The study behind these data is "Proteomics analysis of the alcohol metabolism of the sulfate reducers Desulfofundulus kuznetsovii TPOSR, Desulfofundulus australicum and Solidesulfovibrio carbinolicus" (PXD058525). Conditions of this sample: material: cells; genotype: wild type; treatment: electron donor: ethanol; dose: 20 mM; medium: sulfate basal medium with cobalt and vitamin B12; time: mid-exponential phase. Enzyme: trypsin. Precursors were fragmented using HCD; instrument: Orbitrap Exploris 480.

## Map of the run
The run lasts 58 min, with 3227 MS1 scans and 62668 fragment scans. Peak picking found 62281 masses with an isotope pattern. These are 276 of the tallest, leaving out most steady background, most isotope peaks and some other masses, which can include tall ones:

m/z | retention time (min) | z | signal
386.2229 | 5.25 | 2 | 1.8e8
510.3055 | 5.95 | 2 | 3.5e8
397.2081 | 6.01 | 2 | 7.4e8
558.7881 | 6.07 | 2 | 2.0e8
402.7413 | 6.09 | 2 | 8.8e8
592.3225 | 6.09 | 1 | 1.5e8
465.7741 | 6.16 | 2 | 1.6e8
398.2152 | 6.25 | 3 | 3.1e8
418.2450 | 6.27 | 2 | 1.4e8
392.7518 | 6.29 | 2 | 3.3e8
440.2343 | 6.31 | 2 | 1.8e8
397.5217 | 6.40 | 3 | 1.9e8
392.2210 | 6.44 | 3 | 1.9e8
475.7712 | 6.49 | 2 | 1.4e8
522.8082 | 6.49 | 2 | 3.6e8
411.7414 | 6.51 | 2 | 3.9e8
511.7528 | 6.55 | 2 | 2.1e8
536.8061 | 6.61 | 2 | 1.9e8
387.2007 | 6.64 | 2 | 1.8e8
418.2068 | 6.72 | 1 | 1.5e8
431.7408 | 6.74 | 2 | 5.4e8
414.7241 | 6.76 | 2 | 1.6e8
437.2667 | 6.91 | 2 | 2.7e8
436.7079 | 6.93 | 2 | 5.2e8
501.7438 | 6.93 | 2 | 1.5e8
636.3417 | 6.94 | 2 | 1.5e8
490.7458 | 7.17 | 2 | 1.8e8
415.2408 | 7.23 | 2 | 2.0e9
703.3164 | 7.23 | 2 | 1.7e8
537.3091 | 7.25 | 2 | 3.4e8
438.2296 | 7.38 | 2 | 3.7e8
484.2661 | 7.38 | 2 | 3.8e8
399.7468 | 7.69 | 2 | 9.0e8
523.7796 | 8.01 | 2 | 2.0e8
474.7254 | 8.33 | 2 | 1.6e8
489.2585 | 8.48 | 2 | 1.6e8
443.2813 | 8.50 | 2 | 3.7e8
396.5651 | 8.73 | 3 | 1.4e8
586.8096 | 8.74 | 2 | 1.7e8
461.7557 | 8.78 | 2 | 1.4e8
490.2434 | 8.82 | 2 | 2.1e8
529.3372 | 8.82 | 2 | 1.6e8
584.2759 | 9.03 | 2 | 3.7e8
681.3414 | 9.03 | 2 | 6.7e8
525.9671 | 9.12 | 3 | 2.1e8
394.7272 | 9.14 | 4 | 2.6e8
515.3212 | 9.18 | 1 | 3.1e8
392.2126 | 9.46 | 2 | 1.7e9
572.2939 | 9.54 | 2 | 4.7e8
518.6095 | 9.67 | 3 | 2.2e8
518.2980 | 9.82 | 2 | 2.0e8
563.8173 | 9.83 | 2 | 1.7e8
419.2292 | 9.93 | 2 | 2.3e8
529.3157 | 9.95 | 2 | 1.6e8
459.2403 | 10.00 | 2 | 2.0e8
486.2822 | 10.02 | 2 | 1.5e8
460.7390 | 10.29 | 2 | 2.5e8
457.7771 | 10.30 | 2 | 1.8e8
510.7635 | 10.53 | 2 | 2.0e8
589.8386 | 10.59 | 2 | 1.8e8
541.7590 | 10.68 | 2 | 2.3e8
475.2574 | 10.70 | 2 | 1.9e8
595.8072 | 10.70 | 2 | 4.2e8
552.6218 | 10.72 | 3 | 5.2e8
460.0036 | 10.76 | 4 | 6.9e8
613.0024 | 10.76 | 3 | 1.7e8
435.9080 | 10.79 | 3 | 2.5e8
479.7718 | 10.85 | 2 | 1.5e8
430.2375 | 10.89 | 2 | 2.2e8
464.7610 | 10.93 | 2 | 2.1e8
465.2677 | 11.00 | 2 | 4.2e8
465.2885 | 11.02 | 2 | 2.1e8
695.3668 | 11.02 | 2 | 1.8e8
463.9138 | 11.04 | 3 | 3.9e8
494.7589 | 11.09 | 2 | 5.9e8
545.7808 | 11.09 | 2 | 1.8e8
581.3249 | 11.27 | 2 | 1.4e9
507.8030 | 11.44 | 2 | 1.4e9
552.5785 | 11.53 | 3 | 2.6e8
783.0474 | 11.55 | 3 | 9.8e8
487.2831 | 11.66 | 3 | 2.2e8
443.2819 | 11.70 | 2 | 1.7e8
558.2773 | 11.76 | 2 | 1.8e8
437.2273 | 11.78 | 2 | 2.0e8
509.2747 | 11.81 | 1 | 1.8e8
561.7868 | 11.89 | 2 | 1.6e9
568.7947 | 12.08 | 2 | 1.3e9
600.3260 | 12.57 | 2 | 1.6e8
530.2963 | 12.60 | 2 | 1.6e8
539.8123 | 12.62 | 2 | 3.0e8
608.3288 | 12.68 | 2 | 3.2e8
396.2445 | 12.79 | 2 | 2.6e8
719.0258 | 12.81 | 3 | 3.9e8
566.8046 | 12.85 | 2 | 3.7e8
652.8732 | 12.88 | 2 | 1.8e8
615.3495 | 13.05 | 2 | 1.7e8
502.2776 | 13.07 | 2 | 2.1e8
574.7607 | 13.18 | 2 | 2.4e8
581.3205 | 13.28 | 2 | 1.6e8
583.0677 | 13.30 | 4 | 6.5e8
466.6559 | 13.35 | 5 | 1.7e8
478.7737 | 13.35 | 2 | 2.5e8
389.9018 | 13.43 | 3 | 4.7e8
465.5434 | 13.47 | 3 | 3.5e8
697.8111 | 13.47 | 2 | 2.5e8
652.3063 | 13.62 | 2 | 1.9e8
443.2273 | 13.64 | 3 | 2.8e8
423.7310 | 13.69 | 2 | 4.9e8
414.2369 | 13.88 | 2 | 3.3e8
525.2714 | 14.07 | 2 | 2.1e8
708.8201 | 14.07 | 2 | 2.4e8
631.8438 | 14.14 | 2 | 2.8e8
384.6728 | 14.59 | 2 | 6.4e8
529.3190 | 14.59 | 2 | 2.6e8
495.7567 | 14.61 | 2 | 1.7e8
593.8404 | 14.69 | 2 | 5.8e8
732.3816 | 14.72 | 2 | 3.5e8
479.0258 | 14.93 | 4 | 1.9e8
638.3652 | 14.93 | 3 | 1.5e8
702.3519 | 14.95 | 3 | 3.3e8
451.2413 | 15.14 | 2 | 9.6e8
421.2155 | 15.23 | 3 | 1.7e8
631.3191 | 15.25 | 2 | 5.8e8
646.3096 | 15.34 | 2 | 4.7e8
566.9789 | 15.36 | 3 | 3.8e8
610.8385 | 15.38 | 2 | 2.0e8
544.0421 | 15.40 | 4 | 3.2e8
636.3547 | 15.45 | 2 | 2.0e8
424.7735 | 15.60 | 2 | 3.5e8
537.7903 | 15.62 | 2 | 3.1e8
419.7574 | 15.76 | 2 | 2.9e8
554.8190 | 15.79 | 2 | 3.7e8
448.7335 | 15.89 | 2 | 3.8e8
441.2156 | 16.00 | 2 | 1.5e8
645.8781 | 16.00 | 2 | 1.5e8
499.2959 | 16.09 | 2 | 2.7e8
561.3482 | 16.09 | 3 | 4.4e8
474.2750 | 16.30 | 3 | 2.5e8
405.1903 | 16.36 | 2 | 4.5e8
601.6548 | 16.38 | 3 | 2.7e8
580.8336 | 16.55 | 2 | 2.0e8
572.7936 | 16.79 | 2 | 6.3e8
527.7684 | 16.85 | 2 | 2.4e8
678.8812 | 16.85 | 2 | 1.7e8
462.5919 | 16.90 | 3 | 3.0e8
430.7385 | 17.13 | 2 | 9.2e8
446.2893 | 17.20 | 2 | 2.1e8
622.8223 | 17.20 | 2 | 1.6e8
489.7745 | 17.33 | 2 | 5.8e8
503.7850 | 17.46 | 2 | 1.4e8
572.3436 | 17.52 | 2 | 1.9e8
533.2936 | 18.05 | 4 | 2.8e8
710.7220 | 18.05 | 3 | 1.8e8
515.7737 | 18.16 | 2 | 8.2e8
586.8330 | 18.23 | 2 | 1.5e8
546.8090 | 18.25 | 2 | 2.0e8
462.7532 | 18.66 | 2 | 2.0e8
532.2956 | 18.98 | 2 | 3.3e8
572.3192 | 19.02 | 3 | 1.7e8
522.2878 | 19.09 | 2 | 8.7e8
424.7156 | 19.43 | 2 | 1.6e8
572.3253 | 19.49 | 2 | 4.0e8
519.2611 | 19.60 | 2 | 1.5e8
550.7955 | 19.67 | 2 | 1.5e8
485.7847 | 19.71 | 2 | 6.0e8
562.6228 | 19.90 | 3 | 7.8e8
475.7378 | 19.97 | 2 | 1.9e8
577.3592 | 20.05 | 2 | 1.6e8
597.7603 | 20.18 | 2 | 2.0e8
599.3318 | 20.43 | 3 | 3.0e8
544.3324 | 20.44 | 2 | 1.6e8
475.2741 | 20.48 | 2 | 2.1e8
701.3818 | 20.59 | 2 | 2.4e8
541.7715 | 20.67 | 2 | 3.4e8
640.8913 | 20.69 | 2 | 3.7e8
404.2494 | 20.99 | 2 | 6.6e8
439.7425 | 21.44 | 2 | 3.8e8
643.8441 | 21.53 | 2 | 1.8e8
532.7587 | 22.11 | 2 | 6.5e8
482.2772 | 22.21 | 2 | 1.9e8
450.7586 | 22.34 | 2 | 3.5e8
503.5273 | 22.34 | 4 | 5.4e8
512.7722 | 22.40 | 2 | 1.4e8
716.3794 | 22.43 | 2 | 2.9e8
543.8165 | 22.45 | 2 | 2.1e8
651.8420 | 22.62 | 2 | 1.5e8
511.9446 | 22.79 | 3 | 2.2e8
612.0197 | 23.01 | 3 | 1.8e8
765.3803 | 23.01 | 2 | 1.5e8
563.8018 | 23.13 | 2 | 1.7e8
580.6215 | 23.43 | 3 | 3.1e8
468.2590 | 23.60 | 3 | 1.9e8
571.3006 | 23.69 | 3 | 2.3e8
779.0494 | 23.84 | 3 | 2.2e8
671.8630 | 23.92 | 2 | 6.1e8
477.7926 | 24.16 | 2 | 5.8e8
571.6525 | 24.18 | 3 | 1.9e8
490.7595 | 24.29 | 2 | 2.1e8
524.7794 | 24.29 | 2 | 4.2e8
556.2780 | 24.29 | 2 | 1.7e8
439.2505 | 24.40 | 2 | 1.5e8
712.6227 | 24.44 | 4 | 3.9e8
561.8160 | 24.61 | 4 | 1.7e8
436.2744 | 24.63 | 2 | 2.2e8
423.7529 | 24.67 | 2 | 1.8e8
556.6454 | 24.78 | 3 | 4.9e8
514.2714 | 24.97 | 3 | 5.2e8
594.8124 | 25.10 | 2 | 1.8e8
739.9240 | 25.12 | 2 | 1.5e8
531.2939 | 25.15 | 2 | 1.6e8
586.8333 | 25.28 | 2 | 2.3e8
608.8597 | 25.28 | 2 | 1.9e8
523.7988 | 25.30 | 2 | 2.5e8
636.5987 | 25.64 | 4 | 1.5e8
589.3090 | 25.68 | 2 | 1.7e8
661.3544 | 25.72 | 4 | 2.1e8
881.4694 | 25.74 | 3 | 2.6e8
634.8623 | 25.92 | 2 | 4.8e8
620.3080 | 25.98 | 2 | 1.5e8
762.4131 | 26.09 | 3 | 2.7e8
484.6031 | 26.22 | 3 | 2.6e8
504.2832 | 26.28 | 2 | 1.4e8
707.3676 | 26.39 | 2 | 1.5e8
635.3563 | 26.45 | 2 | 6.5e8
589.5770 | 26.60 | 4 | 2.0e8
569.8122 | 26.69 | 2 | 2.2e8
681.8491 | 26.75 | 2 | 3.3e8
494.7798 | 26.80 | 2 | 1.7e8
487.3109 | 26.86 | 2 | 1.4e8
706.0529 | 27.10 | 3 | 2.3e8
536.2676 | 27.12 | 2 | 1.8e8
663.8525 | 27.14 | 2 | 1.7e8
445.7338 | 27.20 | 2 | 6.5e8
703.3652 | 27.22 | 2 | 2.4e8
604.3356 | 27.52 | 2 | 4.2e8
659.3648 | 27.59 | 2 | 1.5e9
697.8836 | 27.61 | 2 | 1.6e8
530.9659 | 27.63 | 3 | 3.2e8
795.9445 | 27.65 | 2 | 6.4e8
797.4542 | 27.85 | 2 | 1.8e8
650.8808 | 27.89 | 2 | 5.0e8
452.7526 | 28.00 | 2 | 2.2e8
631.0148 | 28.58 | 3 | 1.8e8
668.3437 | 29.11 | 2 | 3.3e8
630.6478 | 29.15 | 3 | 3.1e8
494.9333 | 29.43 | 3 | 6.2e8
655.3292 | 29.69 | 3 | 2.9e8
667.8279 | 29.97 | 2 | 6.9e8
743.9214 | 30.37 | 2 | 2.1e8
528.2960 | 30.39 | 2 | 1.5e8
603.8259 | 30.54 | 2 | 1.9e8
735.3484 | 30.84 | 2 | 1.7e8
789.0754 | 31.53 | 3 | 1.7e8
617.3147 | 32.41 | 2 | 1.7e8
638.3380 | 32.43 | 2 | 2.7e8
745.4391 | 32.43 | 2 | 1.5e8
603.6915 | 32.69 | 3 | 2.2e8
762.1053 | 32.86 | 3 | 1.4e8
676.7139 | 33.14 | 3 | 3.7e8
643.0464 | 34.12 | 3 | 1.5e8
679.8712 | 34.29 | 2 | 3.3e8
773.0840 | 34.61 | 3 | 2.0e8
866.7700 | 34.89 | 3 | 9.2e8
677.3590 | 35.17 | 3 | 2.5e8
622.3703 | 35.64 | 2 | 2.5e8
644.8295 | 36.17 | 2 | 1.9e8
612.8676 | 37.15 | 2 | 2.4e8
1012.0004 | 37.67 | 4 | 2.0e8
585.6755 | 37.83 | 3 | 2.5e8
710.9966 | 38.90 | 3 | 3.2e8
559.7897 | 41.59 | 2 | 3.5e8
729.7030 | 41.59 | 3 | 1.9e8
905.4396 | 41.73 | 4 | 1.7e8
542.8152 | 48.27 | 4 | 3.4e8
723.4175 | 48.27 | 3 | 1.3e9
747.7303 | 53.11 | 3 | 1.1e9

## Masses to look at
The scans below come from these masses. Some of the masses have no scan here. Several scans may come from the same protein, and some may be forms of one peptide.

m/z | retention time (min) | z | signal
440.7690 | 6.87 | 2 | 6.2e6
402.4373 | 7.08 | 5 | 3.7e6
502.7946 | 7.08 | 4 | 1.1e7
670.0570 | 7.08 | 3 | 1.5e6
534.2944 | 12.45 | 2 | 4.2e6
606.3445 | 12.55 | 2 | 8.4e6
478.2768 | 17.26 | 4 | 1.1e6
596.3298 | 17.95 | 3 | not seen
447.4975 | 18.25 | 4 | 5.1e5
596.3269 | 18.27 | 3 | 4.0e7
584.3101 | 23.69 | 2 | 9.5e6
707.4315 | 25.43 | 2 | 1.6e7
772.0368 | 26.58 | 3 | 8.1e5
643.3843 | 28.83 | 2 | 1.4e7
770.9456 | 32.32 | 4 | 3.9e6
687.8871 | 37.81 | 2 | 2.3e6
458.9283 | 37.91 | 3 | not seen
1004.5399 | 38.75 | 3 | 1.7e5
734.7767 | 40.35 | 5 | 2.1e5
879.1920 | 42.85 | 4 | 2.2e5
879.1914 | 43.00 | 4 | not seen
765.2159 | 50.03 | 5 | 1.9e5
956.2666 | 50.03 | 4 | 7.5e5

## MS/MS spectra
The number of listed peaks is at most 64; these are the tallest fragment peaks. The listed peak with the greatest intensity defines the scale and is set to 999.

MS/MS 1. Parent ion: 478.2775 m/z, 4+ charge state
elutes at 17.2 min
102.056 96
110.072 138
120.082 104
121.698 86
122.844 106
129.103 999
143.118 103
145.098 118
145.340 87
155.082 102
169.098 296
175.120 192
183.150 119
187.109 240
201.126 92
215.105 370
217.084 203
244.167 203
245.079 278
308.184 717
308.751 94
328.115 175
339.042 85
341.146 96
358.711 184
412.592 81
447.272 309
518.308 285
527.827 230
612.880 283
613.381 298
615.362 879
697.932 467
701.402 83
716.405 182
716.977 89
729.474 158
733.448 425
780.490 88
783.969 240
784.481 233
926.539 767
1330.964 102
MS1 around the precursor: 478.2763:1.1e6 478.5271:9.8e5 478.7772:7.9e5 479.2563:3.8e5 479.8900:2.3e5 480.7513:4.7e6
Hits:
  VDETAGIGIKPITPAGSKR - 0.99
Protein: isocitrate dehydrogenase (NADP(+)) (C3Y92_12950, A0A4P6HM41, Solidesulfovibrio carbinolicus)
Labelled peaks: 175.120 is y1, 447.272 is y4, 518.308 is y5, 615.362 is y6, 308.184 is y6^2+, 716.405 is y7, 358.711 is y7^2+, 926.539 is y9, 527.827 is y10^2+, 612.880 is y12^2+, 697.932 is y14^2+, 733.448 is y15^2+, 783.969 is y16^2+, 215.105 is b2, 187.109 is a2, 169.098 is internal PA, 217.084 is internal DE-CO, 245.079 is internal DE, 102.056 is imm. E, 613.381 is y12^2+ 13C

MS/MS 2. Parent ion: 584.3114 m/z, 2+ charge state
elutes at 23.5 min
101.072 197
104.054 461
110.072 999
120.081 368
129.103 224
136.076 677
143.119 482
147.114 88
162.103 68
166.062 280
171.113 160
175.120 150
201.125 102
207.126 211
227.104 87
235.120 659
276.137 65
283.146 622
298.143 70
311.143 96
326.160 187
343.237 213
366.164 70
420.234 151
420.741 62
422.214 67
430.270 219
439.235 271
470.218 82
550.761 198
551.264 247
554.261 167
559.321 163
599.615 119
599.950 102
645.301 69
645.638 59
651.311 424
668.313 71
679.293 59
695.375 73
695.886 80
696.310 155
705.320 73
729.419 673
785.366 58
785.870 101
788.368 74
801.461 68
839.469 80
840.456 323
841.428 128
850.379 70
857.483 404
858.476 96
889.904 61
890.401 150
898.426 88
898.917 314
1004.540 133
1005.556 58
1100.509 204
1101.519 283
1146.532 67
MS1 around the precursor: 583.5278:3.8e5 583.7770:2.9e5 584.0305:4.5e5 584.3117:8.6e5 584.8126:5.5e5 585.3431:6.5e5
Hits:
  YFQGIESPVK - 0.99
Protein: isocitrate dehydrogenase (NADP(+)) (C3Y92_12950, A0A4P6HM41, Solidesulfovibrio carbinolicus)
Labelled peaks: 147.114 is y1, 343.237 is y3, 430.270 is y4, 729.419 is y7, 857.483 is y8, 1004.540 is y9, 311.143 is b2, 129.103 is y1-H2O, 839.469 is y8-H2O, 840.456 is y8-NH3, 420.234 is y8-H2O^2+, 283.146 is a2, 101.072 is imm. Q, 120.081 is imm. F, 136.076 is imm. Y

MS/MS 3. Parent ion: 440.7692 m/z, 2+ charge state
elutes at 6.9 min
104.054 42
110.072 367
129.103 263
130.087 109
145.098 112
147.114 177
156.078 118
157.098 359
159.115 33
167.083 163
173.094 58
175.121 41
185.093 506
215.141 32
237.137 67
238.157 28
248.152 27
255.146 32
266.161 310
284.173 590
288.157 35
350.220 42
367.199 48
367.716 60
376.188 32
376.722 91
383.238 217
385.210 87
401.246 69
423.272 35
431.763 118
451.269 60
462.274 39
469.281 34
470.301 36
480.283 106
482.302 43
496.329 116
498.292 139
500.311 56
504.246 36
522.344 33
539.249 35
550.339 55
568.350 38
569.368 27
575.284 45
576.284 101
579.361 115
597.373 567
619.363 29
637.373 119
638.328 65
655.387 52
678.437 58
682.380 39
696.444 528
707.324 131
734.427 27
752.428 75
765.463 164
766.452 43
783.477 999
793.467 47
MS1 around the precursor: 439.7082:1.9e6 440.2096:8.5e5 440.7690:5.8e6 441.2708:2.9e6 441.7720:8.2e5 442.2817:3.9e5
Hits:
  PSVTLVHK - 0.99
Protein: isocitrate dehydrogenase (NADP(+)) (C3Y92_12950, A0A4P6HM41, Solidesulfovibrio carbinolicus)
Labelled peaks: 147.114 is y1, 284.173 is y2, 383.238 is y3, 496.329 is y4, 597.373 is y5, 696.444 is y6, 783.477 is y7, 185.093 is b2, 385.210 is b4, 498.292 is b5, 734.427 is b7, 367.716 is b7^2+, 129.103 is y1-H2O, 130.087 is y1-NH3, 266.161 is y2-H2O, 678.437 is y6-H2O, 765.463 is y7-H2O, 766.452 is y7-NH3, 167.083 is b2-H2O, 367.199 is b4-H2O, 480.283 is b5-H2O, 157.098 is a2, 470.301 is a5, 431.763 is prec-H2O^2+, 215.141 is internal TL, 237.137 is internal VH, 288.157 is internal SVT, 350.220 is internal LVH, 451.269 is internal TLVH, 110.072 is imm. H

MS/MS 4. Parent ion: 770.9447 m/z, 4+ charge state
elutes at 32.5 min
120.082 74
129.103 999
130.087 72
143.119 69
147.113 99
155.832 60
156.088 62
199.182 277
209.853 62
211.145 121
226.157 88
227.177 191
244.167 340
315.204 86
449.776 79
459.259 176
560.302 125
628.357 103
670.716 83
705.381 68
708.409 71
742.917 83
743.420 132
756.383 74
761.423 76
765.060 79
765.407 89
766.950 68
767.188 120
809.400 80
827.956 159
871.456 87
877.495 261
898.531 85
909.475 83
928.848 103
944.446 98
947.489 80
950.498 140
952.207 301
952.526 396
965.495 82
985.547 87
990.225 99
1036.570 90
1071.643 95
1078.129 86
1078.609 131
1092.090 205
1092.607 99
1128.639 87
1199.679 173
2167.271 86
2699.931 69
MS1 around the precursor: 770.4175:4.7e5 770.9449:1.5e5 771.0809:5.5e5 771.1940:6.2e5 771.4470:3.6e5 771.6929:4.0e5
Hits:
  LIAFLRDELGAKVDETAGIGIKPITPAGSK - 0.90
Protein: isocitrate dehydrogenase (NADP(+)) (C3Y92_12950, A0A4P6HM41, Solidesulfovibrio carbinolicus)
Labelled peaks: 147.113 is y1, 459.259 is y5, 560.302 is y6, 898.531 is y9, 449.776 is y9^2+, 827.956 is y17^2+, 877.495 is y18^2+, 670.716 is y21^3+, 708.409 is y22^3+, 952.207 is y28^3+, 227.177 is b2, 1128.639 is b10, 1199.679 is b11, 950.498 is b18^2+, 1092.090 is b21^2+, 129.103 is y1-H2O, 130.087 is y1-NH3, 761.423 is y16-H2O^2+, 199.182 is a2, 120.082 is imm. F

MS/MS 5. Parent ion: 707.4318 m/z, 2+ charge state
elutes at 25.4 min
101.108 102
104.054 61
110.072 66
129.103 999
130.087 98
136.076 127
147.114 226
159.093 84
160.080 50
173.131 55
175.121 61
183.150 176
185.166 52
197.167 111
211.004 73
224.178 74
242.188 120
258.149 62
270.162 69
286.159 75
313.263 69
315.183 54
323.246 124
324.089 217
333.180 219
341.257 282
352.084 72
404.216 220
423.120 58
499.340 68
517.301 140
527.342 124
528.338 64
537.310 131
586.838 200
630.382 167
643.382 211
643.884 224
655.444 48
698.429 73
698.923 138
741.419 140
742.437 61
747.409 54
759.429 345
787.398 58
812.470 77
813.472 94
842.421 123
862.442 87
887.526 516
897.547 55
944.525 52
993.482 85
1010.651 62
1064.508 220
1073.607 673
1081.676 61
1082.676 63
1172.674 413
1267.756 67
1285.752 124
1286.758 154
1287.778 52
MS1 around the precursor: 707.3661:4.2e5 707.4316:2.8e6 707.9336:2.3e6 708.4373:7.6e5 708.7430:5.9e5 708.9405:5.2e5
Hits:
  KLVWKELLAGEK - 0.99
Protein: isocitrate dehydrogenase (NADP(+)) (C3Y92_12950, A0A4P6HM41, Solidesulfovibrio carbinolicus)
Labelled peaks: 147.114 is y1, 333.180 is y3, 404.216 is y4, 517.301 is y5, 630.382 is y6, 759.429 is y7, 887.526 is y8, 1073.607 is y9, 537.310 is y9^2+, 1172.674 is y10, 586.838 is y10^2+, 1285.752 is y11, 643.382 is y11^2+, 242.188 is b2, 341.257 is b3, 527.342 is b4, 1010.651 is b8, 1081.676 is b9, 1267.756 is b11, 129.103 is y1-H2O, 130.087 is y1-NH3, 258.149 is y2-H2O, 741.419 is y7-H2O, 224.178 is b2-H2O, 323.246 is b3-H2O, 101.108 is a1, 313.263 is a3, 499.340 is a4, 698.429 is prec-H2O^2+, 698.923 is prec-NH3^2+, 286.159 is internal VW, 315.183 is internal WK, 159.093 is imm. W, 643.884 is y11^2+ 13C, 1082.676 is b9 13C, 1286.758 is y11 13C

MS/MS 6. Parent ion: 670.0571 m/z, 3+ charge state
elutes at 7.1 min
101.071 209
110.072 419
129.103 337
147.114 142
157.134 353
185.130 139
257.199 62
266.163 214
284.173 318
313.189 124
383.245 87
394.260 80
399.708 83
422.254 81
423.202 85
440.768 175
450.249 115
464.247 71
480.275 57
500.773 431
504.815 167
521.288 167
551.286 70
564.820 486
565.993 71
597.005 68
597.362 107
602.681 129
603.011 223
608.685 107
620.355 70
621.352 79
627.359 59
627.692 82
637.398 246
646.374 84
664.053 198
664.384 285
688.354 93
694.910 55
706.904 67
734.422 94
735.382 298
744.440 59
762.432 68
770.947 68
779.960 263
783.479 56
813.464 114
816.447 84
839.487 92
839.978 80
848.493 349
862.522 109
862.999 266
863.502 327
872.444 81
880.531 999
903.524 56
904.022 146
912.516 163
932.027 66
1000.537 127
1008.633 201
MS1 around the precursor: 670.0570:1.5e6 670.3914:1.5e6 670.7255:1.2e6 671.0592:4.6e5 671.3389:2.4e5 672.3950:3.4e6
Relative to scan 3, this peptide measures about 1127.63 Da heavier. Shared peaks include that scan's y1, y2, y3 and y7.
Hits:
  AIQHAVDHKKPSVTLVHK - 0.99
Protein: isocitrate dehydrogenase (NADP(+)) (C3Y92_12950, A0A4P6HM41, Solidesulfovibrio carbinolicus)
Labelled peaks: 147.114 is y1, 284.173 is y2, 383.245 is y3, 783.479 is y7, 880.531 is y8, 440.768 is y8^2+, 1008.633 is y9, 504.815 is y9^2+, 637.398 is y11^2+, 694.910 is y12^2+, 744.440 is y13^2+, 779.960 is y14^2+, 848.493 is y15^2+, 565.993 is y15^3+, 912.516 is y16^2+, 608.685 is y16^3+, 646.374 is y17^3+, 185.130 is b2, 313.189 is b3, 450.249 is b4, 521.288 is b5, 620.355 is b6, 735.382 is b7, 872.444 is b8, 1000.537 is b9, 500.773 is b9^2+, 564.820 is b10^2+, 813.464 is b15^2+, 862.999 is b16^2+, 129.103 is y1-H2O, 266.163 is y2-H2O, 862.522 is y8-H2O, 863.502 is y8-NH3, 839.487 is y15-H2O^2+, 839.978 is y15-NH3^2+, 903.524 is y16-H2O^2+, 157.134 is a2, 422.254 is a4, 664.053 is prec-H2O^3+, 664.384 is prec-NH3^3+, 257.199 is internal KK, 394.260 is internal HKK, 423.202 is internal HAVD, 597.362 is internal PSVTLV, 101.071 is imm. Q, 110.072 is imm. H

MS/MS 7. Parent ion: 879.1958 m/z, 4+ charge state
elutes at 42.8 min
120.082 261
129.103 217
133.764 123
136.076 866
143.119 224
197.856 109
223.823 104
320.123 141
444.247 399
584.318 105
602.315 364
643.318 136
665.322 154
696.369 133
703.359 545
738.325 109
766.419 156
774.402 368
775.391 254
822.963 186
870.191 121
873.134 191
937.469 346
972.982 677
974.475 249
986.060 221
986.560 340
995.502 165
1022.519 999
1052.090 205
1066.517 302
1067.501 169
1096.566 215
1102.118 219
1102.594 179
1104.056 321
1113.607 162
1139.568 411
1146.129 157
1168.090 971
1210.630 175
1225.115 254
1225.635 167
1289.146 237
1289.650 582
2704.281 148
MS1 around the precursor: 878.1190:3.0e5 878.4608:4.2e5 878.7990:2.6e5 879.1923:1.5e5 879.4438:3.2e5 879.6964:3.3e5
Hits:
  RPDLVDMIIFRENTEDVYAGIEYATGTPEAK - 0.90
Protein: isocitrate dehydrogenase (NADP(+)) (C3Y92_12950, A0A4P6HM41, Solidesulfovibrio carbinolicus)
Labelled peaks: 444.247 is y4, 602.315 is y6, 703.359 is y7, 774.402 is y8, 937.469 is y9, 1066.517 is y10, 696.369 is b6, 972.982 is b16^2+, 1022.519 is b17^2+, 1104.056 is b18^2+, 1139.568 is b19^2+, 1168.090 is b20^2+, 1289.146 is b22^2+, 129.103 is y1-H2O, 1289.650 is y13-H2O, 120.082 is imm. F, 136.076 is imm. Y

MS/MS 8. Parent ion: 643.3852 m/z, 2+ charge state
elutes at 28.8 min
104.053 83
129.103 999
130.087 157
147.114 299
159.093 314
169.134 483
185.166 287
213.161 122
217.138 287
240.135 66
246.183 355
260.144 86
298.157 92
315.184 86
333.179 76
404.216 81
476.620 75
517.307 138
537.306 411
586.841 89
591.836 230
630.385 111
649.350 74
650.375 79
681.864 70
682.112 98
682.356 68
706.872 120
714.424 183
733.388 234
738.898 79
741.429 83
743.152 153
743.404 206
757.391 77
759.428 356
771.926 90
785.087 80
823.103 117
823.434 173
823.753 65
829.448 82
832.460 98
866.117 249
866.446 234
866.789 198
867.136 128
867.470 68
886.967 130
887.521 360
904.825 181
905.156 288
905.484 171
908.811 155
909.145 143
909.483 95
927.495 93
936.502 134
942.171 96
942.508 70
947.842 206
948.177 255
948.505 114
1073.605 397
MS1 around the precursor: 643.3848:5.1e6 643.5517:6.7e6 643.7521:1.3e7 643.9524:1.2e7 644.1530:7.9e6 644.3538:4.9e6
Against scan 5, the neutral mass is about 128.09 Da lighter. Recurring here: scan 5's y3, y4, y6, y7, y8, y9, y9^2+ and y10^2+. Moved by the same mass: that scan's b3 to 213.161 (b2 here).
Hits:
  LVWKELLAGEK - 0.99
Protein: isocitrate dehydrogenase (NADP(+)) (C3Y92_12950, A0A4P6HM41, Solidesulfovibrio carbinolicus)
Labelled peaks: 147.114 is y1, 333.179 is y3, 404.216 is y4, 630.385 is y6, 759.428 is y7, 887.521 is y8, 1073.605 is y9, 537.306 is y9^2+, 586.841 is y10^2+, 213.161 is b2, 129.103 is y1-H2O, 130.087 is y1-NH3, 185.166 is a2, 159.093 is imm. W

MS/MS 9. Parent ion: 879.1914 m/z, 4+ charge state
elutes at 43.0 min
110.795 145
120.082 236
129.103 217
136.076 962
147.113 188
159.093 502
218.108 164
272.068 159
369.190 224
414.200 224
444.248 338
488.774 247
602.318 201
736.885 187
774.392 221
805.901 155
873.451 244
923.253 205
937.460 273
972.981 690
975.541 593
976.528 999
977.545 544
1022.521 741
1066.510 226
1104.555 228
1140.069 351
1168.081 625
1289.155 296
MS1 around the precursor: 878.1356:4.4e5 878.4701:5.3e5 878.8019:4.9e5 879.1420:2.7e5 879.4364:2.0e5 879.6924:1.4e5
The same precursor as scan 7 and at about the same time. The peaks in common include scan 7's b17^2+, b20^2+, b22^2+, y4, y6, y8, y9 and y10.
Hits:
  RPDLVDMIIFRENTEDVYAGIEYATGTPEAK - 0.90
Protein: isocitrate dehydrogenase (NADP(+)) (C3Y92_12950, A0A4P6HM41, Solidesulfovibrio carbinolicus)
Labelled peaks: 147.113 is y1, 444.248 is y4, 602.318 is y6, 774.392 is y8, 937.460 is y9, 1066.510 is y10, 369.190 is b3, 972.981 is b16^2+, 1022.521 is b17^2+, 1168.081 is b20^2+, 1289.155 is b22^2+, 129.103 is y1-H2O, 120.082 is imm. F, 136.076 is imm. Y

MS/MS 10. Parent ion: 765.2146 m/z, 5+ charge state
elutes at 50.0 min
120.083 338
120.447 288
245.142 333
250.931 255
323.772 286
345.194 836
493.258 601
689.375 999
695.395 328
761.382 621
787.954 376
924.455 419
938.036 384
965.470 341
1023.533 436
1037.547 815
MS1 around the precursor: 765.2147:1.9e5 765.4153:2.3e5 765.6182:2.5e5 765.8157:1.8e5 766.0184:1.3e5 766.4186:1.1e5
Hits:
  AFKEVGEYLPQATVEALTTAELAFKGPLGTPVGGGFR - 0.60
  anything else - 0.40
Protein: isocitrate dehydrogenase (NADP(+)) (C3Y92_12950, A0A4P6HM41, Solidesulfovibrio carbinolicus), if the peptide is right
Labelled peaks: 493.258 is y5, 689.375 is y7, 345.194 is y7^2+, 695.395 is y14^2+, 938.036 is y19^2+, 761.382 is b7, 924.455 is b8, 1037.547 is b9, 120.083 is imm. F

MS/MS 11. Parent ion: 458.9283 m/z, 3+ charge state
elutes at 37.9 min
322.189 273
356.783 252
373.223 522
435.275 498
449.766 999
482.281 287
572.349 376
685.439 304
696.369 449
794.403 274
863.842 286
Hits:
  RPDLVDMIIFR - 0.90
Protein: isocitrate dehydrogenase (NADP(+)) (C3Y92_12950, A0A4P6HM41, Solidesulfovibrio carbinolicus)
Labelled peaks: 322.189 is y2, 435.275 is y3, 482.281 is b4, 696.369 is b6

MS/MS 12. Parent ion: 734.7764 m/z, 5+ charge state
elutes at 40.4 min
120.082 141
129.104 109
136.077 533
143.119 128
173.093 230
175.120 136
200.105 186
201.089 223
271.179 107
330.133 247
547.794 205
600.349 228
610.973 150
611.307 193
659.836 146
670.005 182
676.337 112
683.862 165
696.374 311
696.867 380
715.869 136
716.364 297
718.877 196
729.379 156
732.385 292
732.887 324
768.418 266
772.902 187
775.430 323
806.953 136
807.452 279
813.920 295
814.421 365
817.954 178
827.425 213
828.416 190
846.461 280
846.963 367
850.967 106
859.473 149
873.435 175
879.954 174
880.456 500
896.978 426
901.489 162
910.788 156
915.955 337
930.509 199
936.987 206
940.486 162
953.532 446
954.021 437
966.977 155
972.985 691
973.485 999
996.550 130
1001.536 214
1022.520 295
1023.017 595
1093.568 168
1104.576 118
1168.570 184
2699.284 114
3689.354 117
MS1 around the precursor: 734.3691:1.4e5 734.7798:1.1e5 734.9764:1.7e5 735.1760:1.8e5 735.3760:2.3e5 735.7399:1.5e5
Relative to scan 7, this peptide measures about 156.09 Da heavier. The peaks in common include that scan's b6, b16^2+ and b17^2+. Moved by the same mass: that scan's y4 to 600.349 (y5 here), y8 to 930.509 (y9 here), y9 to 1093.568 (y10 here).
Hits:
  RPDLVDMIIFRENTEDVYAGIEYATGTPEAKR - 0.90
Protein: isocitrate dehydrogenase (NADP(+)) (C3Y92_12950, A0A4P6HM41, Solidesulfovibrio carbinolicus)
Labelled peaks: 175.120 is y1, 600.349 is y5, 859.473 is y8, 930.509 is y9, 1093.568 is y10, 696.867 is y13^2+, 732.385 is y14^2+, 813.920 is y15^2+, 910.788 is y24^3+, 696.374 is b6, 827.425 is b7, 940.486 is b8, 972.985 is b16^2+, 1022.520 is b17^2+, 659.836 is y12-NH3^2+, 120.082 is imm. F, 136.077 is imm. Y, 732.887 is y14^2+ 13C, 814.421 is y15^2+ 13C, 973.485 is b16^2+ 13C, 1023.017 is b17^2+ 13C

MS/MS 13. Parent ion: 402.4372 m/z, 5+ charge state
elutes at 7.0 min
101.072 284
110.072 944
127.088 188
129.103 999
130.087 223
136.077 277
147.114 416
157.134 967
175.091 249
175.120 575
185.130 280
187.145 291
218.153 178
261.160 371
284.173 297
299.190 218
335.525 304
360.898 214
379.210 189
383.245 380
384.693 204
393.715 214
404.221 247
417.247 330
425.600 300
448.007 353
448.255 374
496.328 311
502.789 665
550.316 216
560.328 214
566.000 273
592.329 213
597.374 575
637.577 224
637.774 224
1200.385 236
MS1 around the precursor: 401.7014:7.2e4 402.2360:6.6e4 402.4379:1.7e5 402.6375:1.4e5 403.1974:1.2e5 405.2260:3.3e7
The same neutral mass as scan 6, at another charge and at about the same time. Recurring here: that scan's b2, y1, y2, y3 and y15^3+.
Hits:
  AIQHAVDHKKPSVTLVHK - 0.90
Protein: isocitrate dehydrogenase (NADP(+)) (C3Y92_12950, A0A4P6HM41, Solidesulfovibrio carbinolicus)
Labelled peaks: 147.114 is y1, 284.173 is y2, 383.245 is y3, 496.328 is y4, 597.374 is y5, 299.190 is y5^2+, 566.000 is y15^3+, 185.130 is b2, 129.103 is y1-H2O, 130.087 is y1-NH3, 157.134 is a2, 379.210 is internal IQH, 101.072 is imm. Q, 110.072 is imm. H

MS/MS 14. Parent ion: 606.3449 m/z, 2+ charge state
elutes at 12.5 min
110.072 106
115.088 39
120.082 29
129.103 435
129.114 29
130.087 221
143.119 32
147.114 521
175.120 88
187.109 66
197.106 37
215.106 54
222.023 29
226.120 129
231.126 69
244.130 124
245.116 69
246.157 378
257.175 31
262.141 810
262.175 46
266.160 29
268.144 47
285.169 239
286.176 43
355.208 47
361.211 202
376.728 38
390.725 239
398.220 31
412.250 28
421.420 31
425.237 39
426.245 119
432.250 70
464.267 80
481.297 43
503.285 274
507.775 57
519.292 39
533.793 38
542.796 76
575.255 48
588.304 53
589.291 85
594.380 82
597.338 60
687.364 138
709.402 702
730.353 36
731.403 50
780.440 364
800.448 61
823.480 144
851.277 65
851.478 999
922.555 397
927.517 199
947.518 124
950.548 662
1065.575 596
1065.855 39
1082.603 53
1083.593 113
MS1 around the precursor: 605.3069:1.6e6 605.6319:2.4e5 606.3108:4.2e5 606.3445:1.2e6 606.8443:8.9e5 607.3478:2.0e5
Hits:
  AGRPVLDAAVDK - 0.99
Protein: isocitrate dehydrogenase (NADP(+)) (C3Y92_12950, A0A4P6HM41, Solidesulfovibrio carbinolicus)
Labelled peaks: 147.114 is y1, 262.141 is y2, 361.211 is y3, 432.250 is y4, 503.285 is y5, 731.403 is y7, 927.517 is y9, 464.267 is y9^2+, 285.169 is b3, 481.297 is b5, 594.380 is b6, 709.402 is b7, 355.208 is b7^2+, 780.440 is b8, 390.725 is b8^2+, 851.478 is b9, 426.245 is b9^2+, 950.548 is b10, 1065.575 is b11, 129.103 is y1-H2O, 130.087 is y1-NH3, 244.130 is y2-H2O, 245.116 is y2-NH3, 268.144 is b3-NH3, 257.175 is a3, 823.480 is a9, 922.555 is a10, 597.338 is prec-H2O^2+, 187.109 is internal VD-CO, 215.106 is internal VD, 129.114 is imm. R

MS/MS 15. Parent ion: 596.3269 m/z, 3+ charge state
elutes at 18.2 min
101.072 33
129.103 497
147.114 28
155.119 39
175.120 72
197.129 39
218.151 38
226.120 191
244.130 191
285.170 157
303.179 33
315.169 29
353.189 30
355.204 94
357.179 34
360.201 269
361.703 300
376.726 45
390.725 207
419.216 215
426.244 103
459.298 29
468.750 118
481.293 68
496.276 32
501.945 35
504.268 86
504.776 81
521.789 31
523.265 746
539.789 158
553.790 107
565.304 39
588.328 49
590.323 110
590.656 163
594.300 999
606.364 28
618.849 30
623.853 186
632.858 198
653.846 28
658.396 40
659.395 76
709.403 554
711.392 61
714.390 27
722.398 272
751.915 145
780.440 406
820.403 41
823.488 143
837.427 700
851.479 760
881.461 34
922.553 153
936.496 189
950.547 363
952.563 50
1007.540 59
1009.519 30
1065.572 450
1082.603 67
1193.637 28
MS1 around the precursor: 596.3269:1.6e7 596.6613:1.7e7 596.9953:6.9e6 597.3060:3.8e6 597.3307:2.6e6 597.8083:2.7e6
Relative to scan 14, this peptide measures about 575.28 Da heavier. Shared peaks include scan 14's b7, b7^2+, b8, b8^2+, b9, b9^2+, b10 and b11. Shifted by that mass: that scan's y1 to 722.398 (y7 here), y2 to 837.427 (y8 here), y3 to 936.496 (y9 here), y4 to 1007.540 (y10 here).
Hits:
  AGRPVLDAAVDKAYGGAR - 0.99
Protein: isocitrate dehydrogenase (NADP(+)) (C3Y92_12950, A0A4P6HM41, Solidesulfovibrio carbinolicus)
Labelled peaks: 175.120 is y1, 303.179 is y3, 360.201 is y4, 523.265 is y5, 594.300 is y6, 722.398 is y7, 361.703 is y7^2+, 837.427 is y8, 419.216 is y8^2+, 936.496 is y9, 468.750 is y9^2+, 1007.540 is y10, 504.268 is y10^2+, 539.789 is y11^2+, 653.846 is y13^2+, 285.170 is b3, 481.293 is b5, 709.403 is b7, 355.204 is b7^2+, 780.440 is b8, 390.725 is b8^2+, 851.479 is b9, 426.244 is b9^2+, 950.547 is b10, 1065.572 is b11, 632.858 is b13^2+, 714.390 is b14^2+, 353.189 is y7-NH3^2+, 820.403 is y8-NH3, 588.328 is b12-H2O^2+, 623.853 is b13-H2O^2+, 101.072 is a2, 823.488 is a9, 922.553 is a10, 590.323 is prec-H2O^3+, 590.656 is prec-NH3^3+, 197.129 is internal PV, 244.130 is internal DK, 315.169 is internal DKA, 357.179 is internal DAAV, 496.276 is internal PVLDA
Likely co-fragmented peptide: SPQQM(ox)FGALAK/2 at m/z 597.31, with 147.114 is y1, 218.151 is y2, 459.298 is y5, 606.364 is y6, 881.461 is y8, 1009.519 is y9

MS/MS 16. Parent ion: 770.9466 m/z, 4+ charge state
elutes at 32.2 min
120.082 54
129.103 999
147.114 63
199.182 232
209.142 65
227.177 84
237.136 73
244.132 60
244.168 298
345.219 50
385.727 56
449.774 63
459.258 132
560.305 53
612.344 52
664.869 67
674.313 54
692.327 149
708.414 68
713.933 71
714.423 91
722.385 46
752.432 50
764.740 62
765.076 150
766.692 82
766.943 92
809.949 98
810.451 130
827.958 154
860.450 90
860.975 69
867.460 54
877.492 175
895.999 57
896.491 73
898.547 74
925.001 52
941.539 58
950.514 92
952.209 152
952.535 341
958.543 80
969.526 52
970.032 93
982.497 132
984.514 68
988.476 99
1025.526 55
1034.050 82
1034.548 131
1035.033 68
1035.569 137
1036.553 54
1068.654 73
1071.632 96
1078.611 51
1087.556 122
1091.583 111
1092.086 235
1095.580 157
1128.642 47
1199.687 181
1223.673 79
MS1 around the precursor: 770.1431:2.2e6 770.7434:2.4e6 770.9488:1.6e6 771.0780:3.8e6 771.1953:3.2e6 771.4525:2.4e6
The same precursor as scan 4 and at about the same time. The peaks in common include that scan's y5, y6, y9, y9^2+, y17^2+, y18^2+, y22^3+ and y28^3+.
Hits:
  LIAFLRDELGAKVDETAGIGIKPITPAGSK - 0.99
Protein: isocitrate dehydrogenase (NADP(+)) (C3Y92_12950, A0A4P6HM41, Solidesulfovibrio carbinolicus)
Labelled peaks: 147.114 is y1, 459.258 is y5, 560.305 is y6, 385.727 is y8^2+, 898.547 is y9, 449.774 is y9^2+, 1068.654 is y11, 827.958 is y17^2+, 877.492 is y18^2+, 941.539 is y19^2+, 708.414 is y22^3+, 952.209 is y28^3+, 227.177 is b2, 958.543 is b8, 1071.632 is b9, 1128.642 is b10, 1199.687 is b11, 713.933 is b13^2+, 950.514 is b18^2+, 1035.569 is b20^2+, 129.103 is y1-H2O, 752.432 is y8-H2O, 199.182 is a2, 766.692 is prec-NH3^4+, 120.082 is imm. F, 766.943 is prec-NH3^4+ 13C

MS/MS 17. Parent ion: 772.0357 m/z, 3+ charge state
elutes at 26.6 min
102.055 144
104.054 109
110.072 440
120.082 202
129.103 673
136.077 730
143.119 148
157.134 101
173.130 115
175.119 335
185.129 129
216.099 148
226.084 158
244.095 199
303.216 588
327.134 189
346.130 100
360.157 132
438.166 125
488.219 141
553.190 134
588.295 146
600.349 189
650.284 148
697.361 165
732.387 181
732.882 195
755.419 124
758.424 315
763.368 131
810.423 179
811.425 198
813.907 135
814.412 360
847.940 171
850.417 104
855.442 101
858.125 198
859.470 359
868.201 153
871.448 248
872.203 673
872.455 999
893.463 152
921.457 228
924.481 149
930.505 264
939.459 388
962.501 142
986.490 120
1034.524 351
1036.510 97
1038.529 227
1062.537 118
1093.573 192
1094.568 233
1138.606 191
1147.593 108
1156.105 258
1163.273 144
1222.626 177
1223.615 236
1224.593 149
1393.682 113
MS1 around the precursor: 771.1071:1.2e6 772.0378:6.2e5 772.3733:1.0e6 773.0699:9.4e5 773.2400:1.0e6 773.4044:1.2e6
Compared with scan 12, this peptide measures about 1355.76 Da lighter. Shared peaks include scan 12's y1, y5, y8, y9, y10, y14^2+ and y15^2+.
Hits:
  ENTEDVYAGIEYATGTPEAKR - 0.99
Protein: isocitrate dehydrogenase (NADP(+)) (C3Y92_12950, A0A4P6HM41, Solidesulfovibrio carbinolicus)
Labelled peaks: 175.119 is y1, 303.216 is y2, 600.349 is y5, 758.424 is y7, 859.470 is y8, 930.505 is y9, 1093.573 is y10, 1222.626 is y11, 732.387 is y14^2+, 813.907 is y15^2+, 244.095 is b2, 226.084 is b2-H2O, 327.134 is b3-H2O, 102.055 is a1, 216.099 is a2, 346.130 is internal TED, 136.077 is imm. Y, 1094.568 is y10 13C

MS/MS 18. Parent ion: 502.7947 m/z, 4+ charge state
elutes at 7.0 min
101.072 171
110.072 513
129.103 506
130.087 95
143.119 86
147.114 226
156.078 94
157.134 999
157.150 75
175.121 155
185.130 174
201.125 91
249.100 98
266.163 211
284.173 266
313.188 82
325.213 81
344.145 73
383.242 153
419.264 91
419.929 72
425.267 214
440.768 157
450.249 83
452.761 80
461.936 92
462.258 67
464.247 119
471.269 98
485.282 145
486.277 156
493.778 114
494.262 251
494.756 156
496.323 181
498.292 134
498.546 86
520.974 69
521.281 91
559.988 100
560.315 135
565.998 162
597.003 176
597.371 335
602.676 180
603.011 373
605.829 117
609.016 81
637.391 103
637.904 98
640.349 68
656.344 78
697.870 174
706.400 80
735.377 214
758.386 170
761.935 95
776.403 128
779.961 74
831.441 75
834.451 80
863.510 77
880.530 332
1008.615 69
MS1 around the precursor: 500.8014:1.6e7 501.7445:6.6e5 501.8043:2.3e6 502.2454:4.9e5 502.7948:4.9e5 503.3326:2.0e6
The same neutral mass as scan 13, at another charge and at about the same time. Shared peaks include scan 13's b2, y1, y2, y3, y4, y5 and y15^3+.
Hits:
  AIQHAVDHKKPSVTLVHK - 0.99
Protein: isocitrate dehydrogenase (NADP(+)) (C3Y92_12950, A0A4P6HM41, Solidesulfovibrio carbinolicus)
Labelled peaks: 147.114 is y1, 284.173 is y2, 383.242 is y3, 496.323 is y4, 597.371 is y5, 880.530 is y8, 440.768 is y8^2+, 1008.615 is y9, 637.391 is y11^2+, 425.267 is y11^3+, 779.961 is y14^2+, 565.998 is y15^3+, 185.130 is b2, 313.188 is b3, 450.249 is b4, 521.281 is b5, 735.377 is b7, 706.400 is b13^2+, 471.269 is b13^3+, 129.103 is y1-H2O, 130.087 is y1-NH3, 266.163 is y2-H2O, 863.510 is y8-NH3, 157.134 is a2, 498.292 is prec-H2O^4+, 498.546 is prec-NH3^4+, 201.125 is internal VT, 101.072 is imm. Q, 110.072 is imm. H

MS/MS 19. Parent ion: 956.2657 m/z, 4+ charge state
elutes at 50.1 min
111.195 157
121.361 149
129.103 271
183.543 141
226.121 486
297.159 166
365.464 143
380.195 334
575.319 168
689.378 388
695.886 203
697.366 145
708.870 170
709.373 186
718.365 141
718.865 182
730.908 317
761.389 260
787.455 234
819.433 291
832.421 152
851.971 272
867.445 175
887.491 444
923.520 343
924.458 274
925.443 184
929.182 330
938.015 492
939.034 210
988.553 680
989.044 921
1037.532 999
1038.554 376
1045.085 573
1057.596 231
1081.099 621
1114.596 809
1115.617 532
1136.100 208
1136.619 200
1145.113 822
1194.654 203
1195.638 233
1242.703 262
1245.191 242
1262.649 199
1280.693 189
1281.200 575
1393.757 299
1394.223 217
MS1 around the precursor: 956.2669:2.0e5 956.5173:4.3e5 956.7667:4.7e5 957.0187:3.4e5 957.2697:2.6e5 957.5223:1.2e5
Hits:
  AFKEVGEYLPQATVEALTTAELAFKGPLGTPVGGGFR - 0.99
Protein: isocitrate dehydrogenase (NADP(+)) (C3Y92_12950, A0A4P6HM41, Solidesulfovibrio carbinolicus)
Labelled peaks: 689.378 is y7, 1057.596 is y11, 1114.596 is y12, 1242.703 is y13, 730.908 is y15^2+, 787.455 is y16^2+, 851.971 is y17^2+, 887.491 is y18^2+, 938.015 is y19^2+, 988.553 is y20^2+, 1045.085 is y21^2+, 1145.113 is y23^2+, 1194.654 is y24^2+, 1245.191 is y25^2+, 1280.693 is y26^2+, 929.182 is y28^3+, 575.319 is b5, 761.389 is b7, 924.458 is b8, 1037.532 is b9, 1262.649 is b11, 867.445 is b16^2+, 1136.100 is y23-H2O^2+, 1136.619 is y23-NH3^2+, 708.870 is b13-H2O^2+, 226.121 is internal PQ, 297.159 is internal PQA, 709.373 is b13-H2O^2+ 13C

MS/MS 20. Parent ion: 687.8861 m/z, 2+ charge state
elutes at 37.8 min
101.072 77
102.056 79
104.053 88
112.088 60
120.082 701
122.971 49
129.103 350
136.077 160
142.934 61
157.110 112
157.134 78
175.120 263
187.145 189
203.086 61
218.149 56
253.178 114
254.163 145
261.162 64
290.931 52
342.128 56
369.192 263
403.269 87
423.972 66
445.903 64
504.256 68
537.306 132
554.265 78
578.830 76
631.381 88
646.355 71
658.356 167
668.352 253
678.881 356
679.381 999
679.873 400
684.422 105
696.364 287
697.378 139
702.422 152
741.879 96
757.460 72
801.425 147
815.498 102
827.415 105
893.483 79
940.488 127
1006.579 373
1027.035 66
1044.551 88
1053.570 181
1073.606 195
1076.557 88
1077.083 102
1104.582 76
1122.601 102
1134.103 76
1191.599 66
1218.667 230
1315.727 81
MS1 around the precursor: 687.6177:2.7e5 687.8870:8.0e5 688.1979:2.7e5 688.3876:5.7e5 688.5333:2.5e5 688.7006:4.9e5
Relative to scan 12, the neutral mass is about 2295.09 Da lighter. The peaks in common include scan 12's b6, b7, b8 and y1.
Hits:
  RPDLVDMIIFR - 0.99
Protein: isocitrate dehydrogenase (NADP(+)) (C3Y92_12950, A0A4P6HM41, Solidesulfovibrio carbinolicus)
Labelled peaks: 175.120 is y1, 893.483 is y7, 1006.579 is y8, 1218.667 is y10, 254.163 is b2, 369.192 is b3, 696.364 is b6, 827.415 is b7, 940.488 is b8, 1053.570 is b9, 157.110 is y1-H2O, 1104.582 is y9-NH3, 678.881 is prec-H2O^2+, 679.381 is prec-NH3^2+, 261.162 is internal IF, 104.053 is imm. M, 112.088 is imm. R-NH3, 120.082 is imm. F

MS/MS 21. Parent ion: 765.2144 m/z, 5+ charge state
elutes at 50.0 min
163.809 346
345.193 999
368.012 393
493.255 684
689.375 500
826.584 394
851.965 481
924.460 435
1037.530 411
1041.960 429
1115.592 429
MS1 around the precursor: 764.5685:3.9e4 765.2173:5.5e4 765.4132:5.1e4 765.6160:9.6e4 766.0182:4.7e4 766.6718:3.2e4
Same neutral mass as scan 19, at another charge and at about the same time. Shared peaks include that scan's b8, b9, y7 and y17^2+.
Hits:
  AFKEVGEYLPQATVEALTTAELAFKGPLGTPVGGGFR - 0.60
  anything else - 0.40
Protein: isocitrate dehydrogenase (NADP(+)) (C3Y92_12950, A0A4P6HM41, Solidesulfovibrio carbinolicus), if the peptide is right
Labelled peaks: 493.255 is y5, 689.375 is y7, 345.193 is y7^2+, 851.965 is y17^2+, 924.460 is b8, 1037.530 is b9

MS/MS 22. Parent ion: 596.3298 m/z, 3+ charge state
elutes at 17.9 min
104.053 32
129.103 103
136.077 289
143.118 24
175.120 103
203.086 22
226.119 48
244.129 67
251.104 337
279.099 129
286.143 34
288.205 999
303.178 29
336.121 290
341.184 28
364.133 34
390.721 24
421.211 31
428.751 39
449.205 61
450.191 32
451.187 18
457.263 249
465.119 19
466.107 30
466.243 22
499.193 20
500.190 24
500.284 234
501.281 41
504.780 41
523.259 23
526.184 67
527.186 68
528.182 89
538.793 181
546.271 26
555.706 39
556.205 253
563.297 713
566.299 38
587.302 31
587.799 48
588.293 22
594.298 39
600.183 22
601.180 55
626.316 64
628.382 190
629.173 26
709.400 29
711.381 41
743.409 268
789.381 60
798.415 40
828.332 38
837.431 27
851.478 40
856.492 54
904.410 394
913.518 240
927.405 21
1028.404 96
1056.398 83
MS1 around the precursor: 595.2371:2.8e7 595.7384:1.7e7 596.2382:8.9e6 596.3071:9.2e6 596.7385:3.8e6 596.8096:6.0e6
Same precursor as scan 15 and at about the same time. Shared peaks include scan 15's b7, b8^2+, b9, y1, y3, y5, y6 and y8.
Hits:
  AGRPVLDAAVDKAYGGAR - 0.90
Protein: isocitrate dehydrogenase (NADP(+)) (C3Y92_12950, A0A4P6HM41, Solidesulfovibrio carbinolicus)
Labelled peaks: 175.120 is y1, 303.178 is y3, 523.259 is y5, 594.298 is y6, 837.431 is y8, 709.400 is b7, 390.721 is b8^2+, 851.478 is b9, 588.293 is y12-H2O^2+, 798.415 is b17-NH3^2+, 136.077 is imm. Y
Likely co-fragmented peptide: DYGLDKPDIR/2 at m/z 596.31, with 279.099 is b2, 288.205 is y2, 336.121 is b3, 449.205 is b4, 500.284 is y4, 628.382 is y5, 743.409 is y6, 789.381 is b7, 856.492 is y7, 904.410 is b8

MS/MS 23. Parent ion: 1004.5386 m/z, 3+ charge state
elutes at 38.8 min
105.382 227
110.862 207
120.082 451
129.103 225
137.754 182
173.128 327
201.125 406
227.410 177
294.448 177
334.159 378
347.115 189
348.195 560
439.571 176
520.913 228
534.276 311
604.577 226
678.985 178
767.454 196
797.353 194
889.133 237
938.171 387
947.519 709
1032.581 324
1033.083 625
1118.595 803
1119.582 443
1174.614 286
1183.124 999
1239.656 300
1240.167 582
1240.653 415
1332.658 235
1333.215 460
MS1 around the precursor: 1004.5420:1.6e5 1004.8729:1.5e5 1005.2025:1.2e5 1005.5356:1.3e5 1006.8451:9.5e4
Hits:
  TVFWIEGDGIGPDVWKAGRPVLDAAVDK - 0.90
Protein: isocitrate dehydrogenase (NADP(+)) (C3Y92_12950, A0A4P6HM41, Solidesulfovibrio carbinolicus)
Labelled peaks: 947.519 is y18^2+, 1032.581 is y20^2+, 1118.595 is y22^2+, 1183.124 is y23^2+, 1239.656 is y24^2+, 201.125 is b2, 348.195 is b3, 534.276 is b4, 129.103 is y1-H2O, 1174.614 is y23-NH3^2+, 173.128 is a2, 334.159 is internal FW, 120.082 is imm. F, 1033.083 is y20^2+ 13C, 1240.167 is y24^2+ 13C

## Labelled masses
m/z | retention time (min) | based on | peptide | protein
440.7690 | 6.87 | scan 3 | PSVTLVHK | isocitrate dehydrogenase (NADP(+)) (A0A4P6HM41)
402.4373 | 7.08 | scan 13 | AIQHAVDHKKPSVTLVHK | isocitrate dehydrogenase (NADP(+)) (A0A4P6HM41)
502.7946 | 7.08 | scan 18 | AIQHAVDHKKPSVTLVHK | isocitrate dehydrogenase (NADP(+)) (A0A4P6HM41)
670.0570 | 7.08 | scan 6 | AIQHAVDHKKPSVTLVHK | isocitrate dehydrogenase (NADP(+)) (A0A4P6HM41)
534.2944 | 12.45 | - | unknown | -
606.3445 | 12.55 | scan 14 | AGRPVLDAAVDK | isocitrate dehydrogenase (NADP(+)) (A0A4P6HM41)
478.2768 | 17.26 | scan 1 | VDETAGIGIKPITPAGSKR | isocitrate dehydrogenase (NADP(+)) (A0A4P6HM41)
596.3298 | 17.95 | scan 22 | AGRPVLDAAVDKAYGGAR | isocitrate dehydrogenase (NADP(+)) (A0A4P6HM41)
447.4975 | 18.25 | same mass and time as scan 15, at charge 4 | AGRPVLDAAVDKAYGGAR | isocitrate dehydrogenase (NADP(+)) (A0A4P6HM41)
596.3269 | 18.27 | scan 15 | AGRPVLDAAVDKAYGGAR | isocitrate dehydrogenase (NADP(+)) (A0A4P6HM41)
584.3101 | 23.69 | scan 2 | YFQGIESPVK | isocitrate dehydrogenase (NADP(+)) (A0A4P6HM41)
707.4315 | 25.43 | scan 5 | KLVWKELLAGEK | isocitrate dehydrogenase (NADP(+)) (A0A4P6HM41)
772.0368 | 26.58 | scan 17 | ENTEDVYAGIEYATGTPEAKR | isocitrate dehydrogenase (NADP(+)) (A0A4P6HM41)
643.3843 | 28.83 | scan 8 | LVWKELLAGEK | isocitrate dehydrogenase (NADP(+)) (A0A4P6HM41)
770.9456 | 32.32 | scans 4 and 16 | LIAFLRDELGAKVDETAGIGIKPITPAGSK | isocitrate dehydrogenase (NADP(+)) (A0A4P6HM41)
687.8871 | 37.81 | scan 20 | RPDLVDMIIFR | isocitrate dehydrogenase (NADP(+)) (A0A4P6HM41)
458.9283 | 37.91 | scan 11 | RPDLVDMIIFR | isocitrate dehydrogenase (NADP(+)) (A0A4P6HM41)
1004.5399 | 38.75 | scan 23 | TVFWIEGDGIGPDVWKAGRPVLDAAVDK | isocitrate dehydrogenase (NADP(+)) (A0A4P6HM41)
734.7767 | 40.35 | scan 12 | RPDLVDMIIFRENTEDVYAGIEYATGTPEAKR | isocitrate dehydrogenase (NADP(+)) (A0A4P6HM41)
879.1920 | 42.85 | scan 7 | RPDLVDMIIFRENTEDVYAGIEYATGTPEAK | isocitrate dehydrogenase (NADP(+)) (A0A4P6HM41)
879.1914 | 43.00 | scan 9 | RPDLVDMIIFRENTEDVYAGIEYATGTPEAK | isocitrate dehydrogenase (NADP(+)) (A0A4P6HM41)
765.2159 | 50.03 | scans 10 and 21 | AFKEVGEYLPQATVEALTTAELAFKGPLGTPVGGGFR (uncertain) | isocitrate dehydrogenase (NADP(+)) (A0A4P6HM41), if the peptide is right
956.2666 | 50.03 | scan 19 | AFKEVGEYLPQATVEALTTAELAFKGPLGTPVGGGFR | isocitrate dehydrogenase (NADP(+)) (A0A4P6HM41)

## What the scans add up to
- Scans 1, 2, 3, 4, 5, 6, 7, 8, 9, 11, 12, 13, 14, 15, 16, 17, 18, 19, 20, 22 and 23: 15 peptides of isocitrate dehydrogenase (NADP(+)) (C3Y92_12950, A0A4P6HM41, Solidesulfovibrio carbinolicus). These scans cover residues 4-86, 107-179 and 184-201 of its 383 residues. Scans 10 and 21 may belong here too.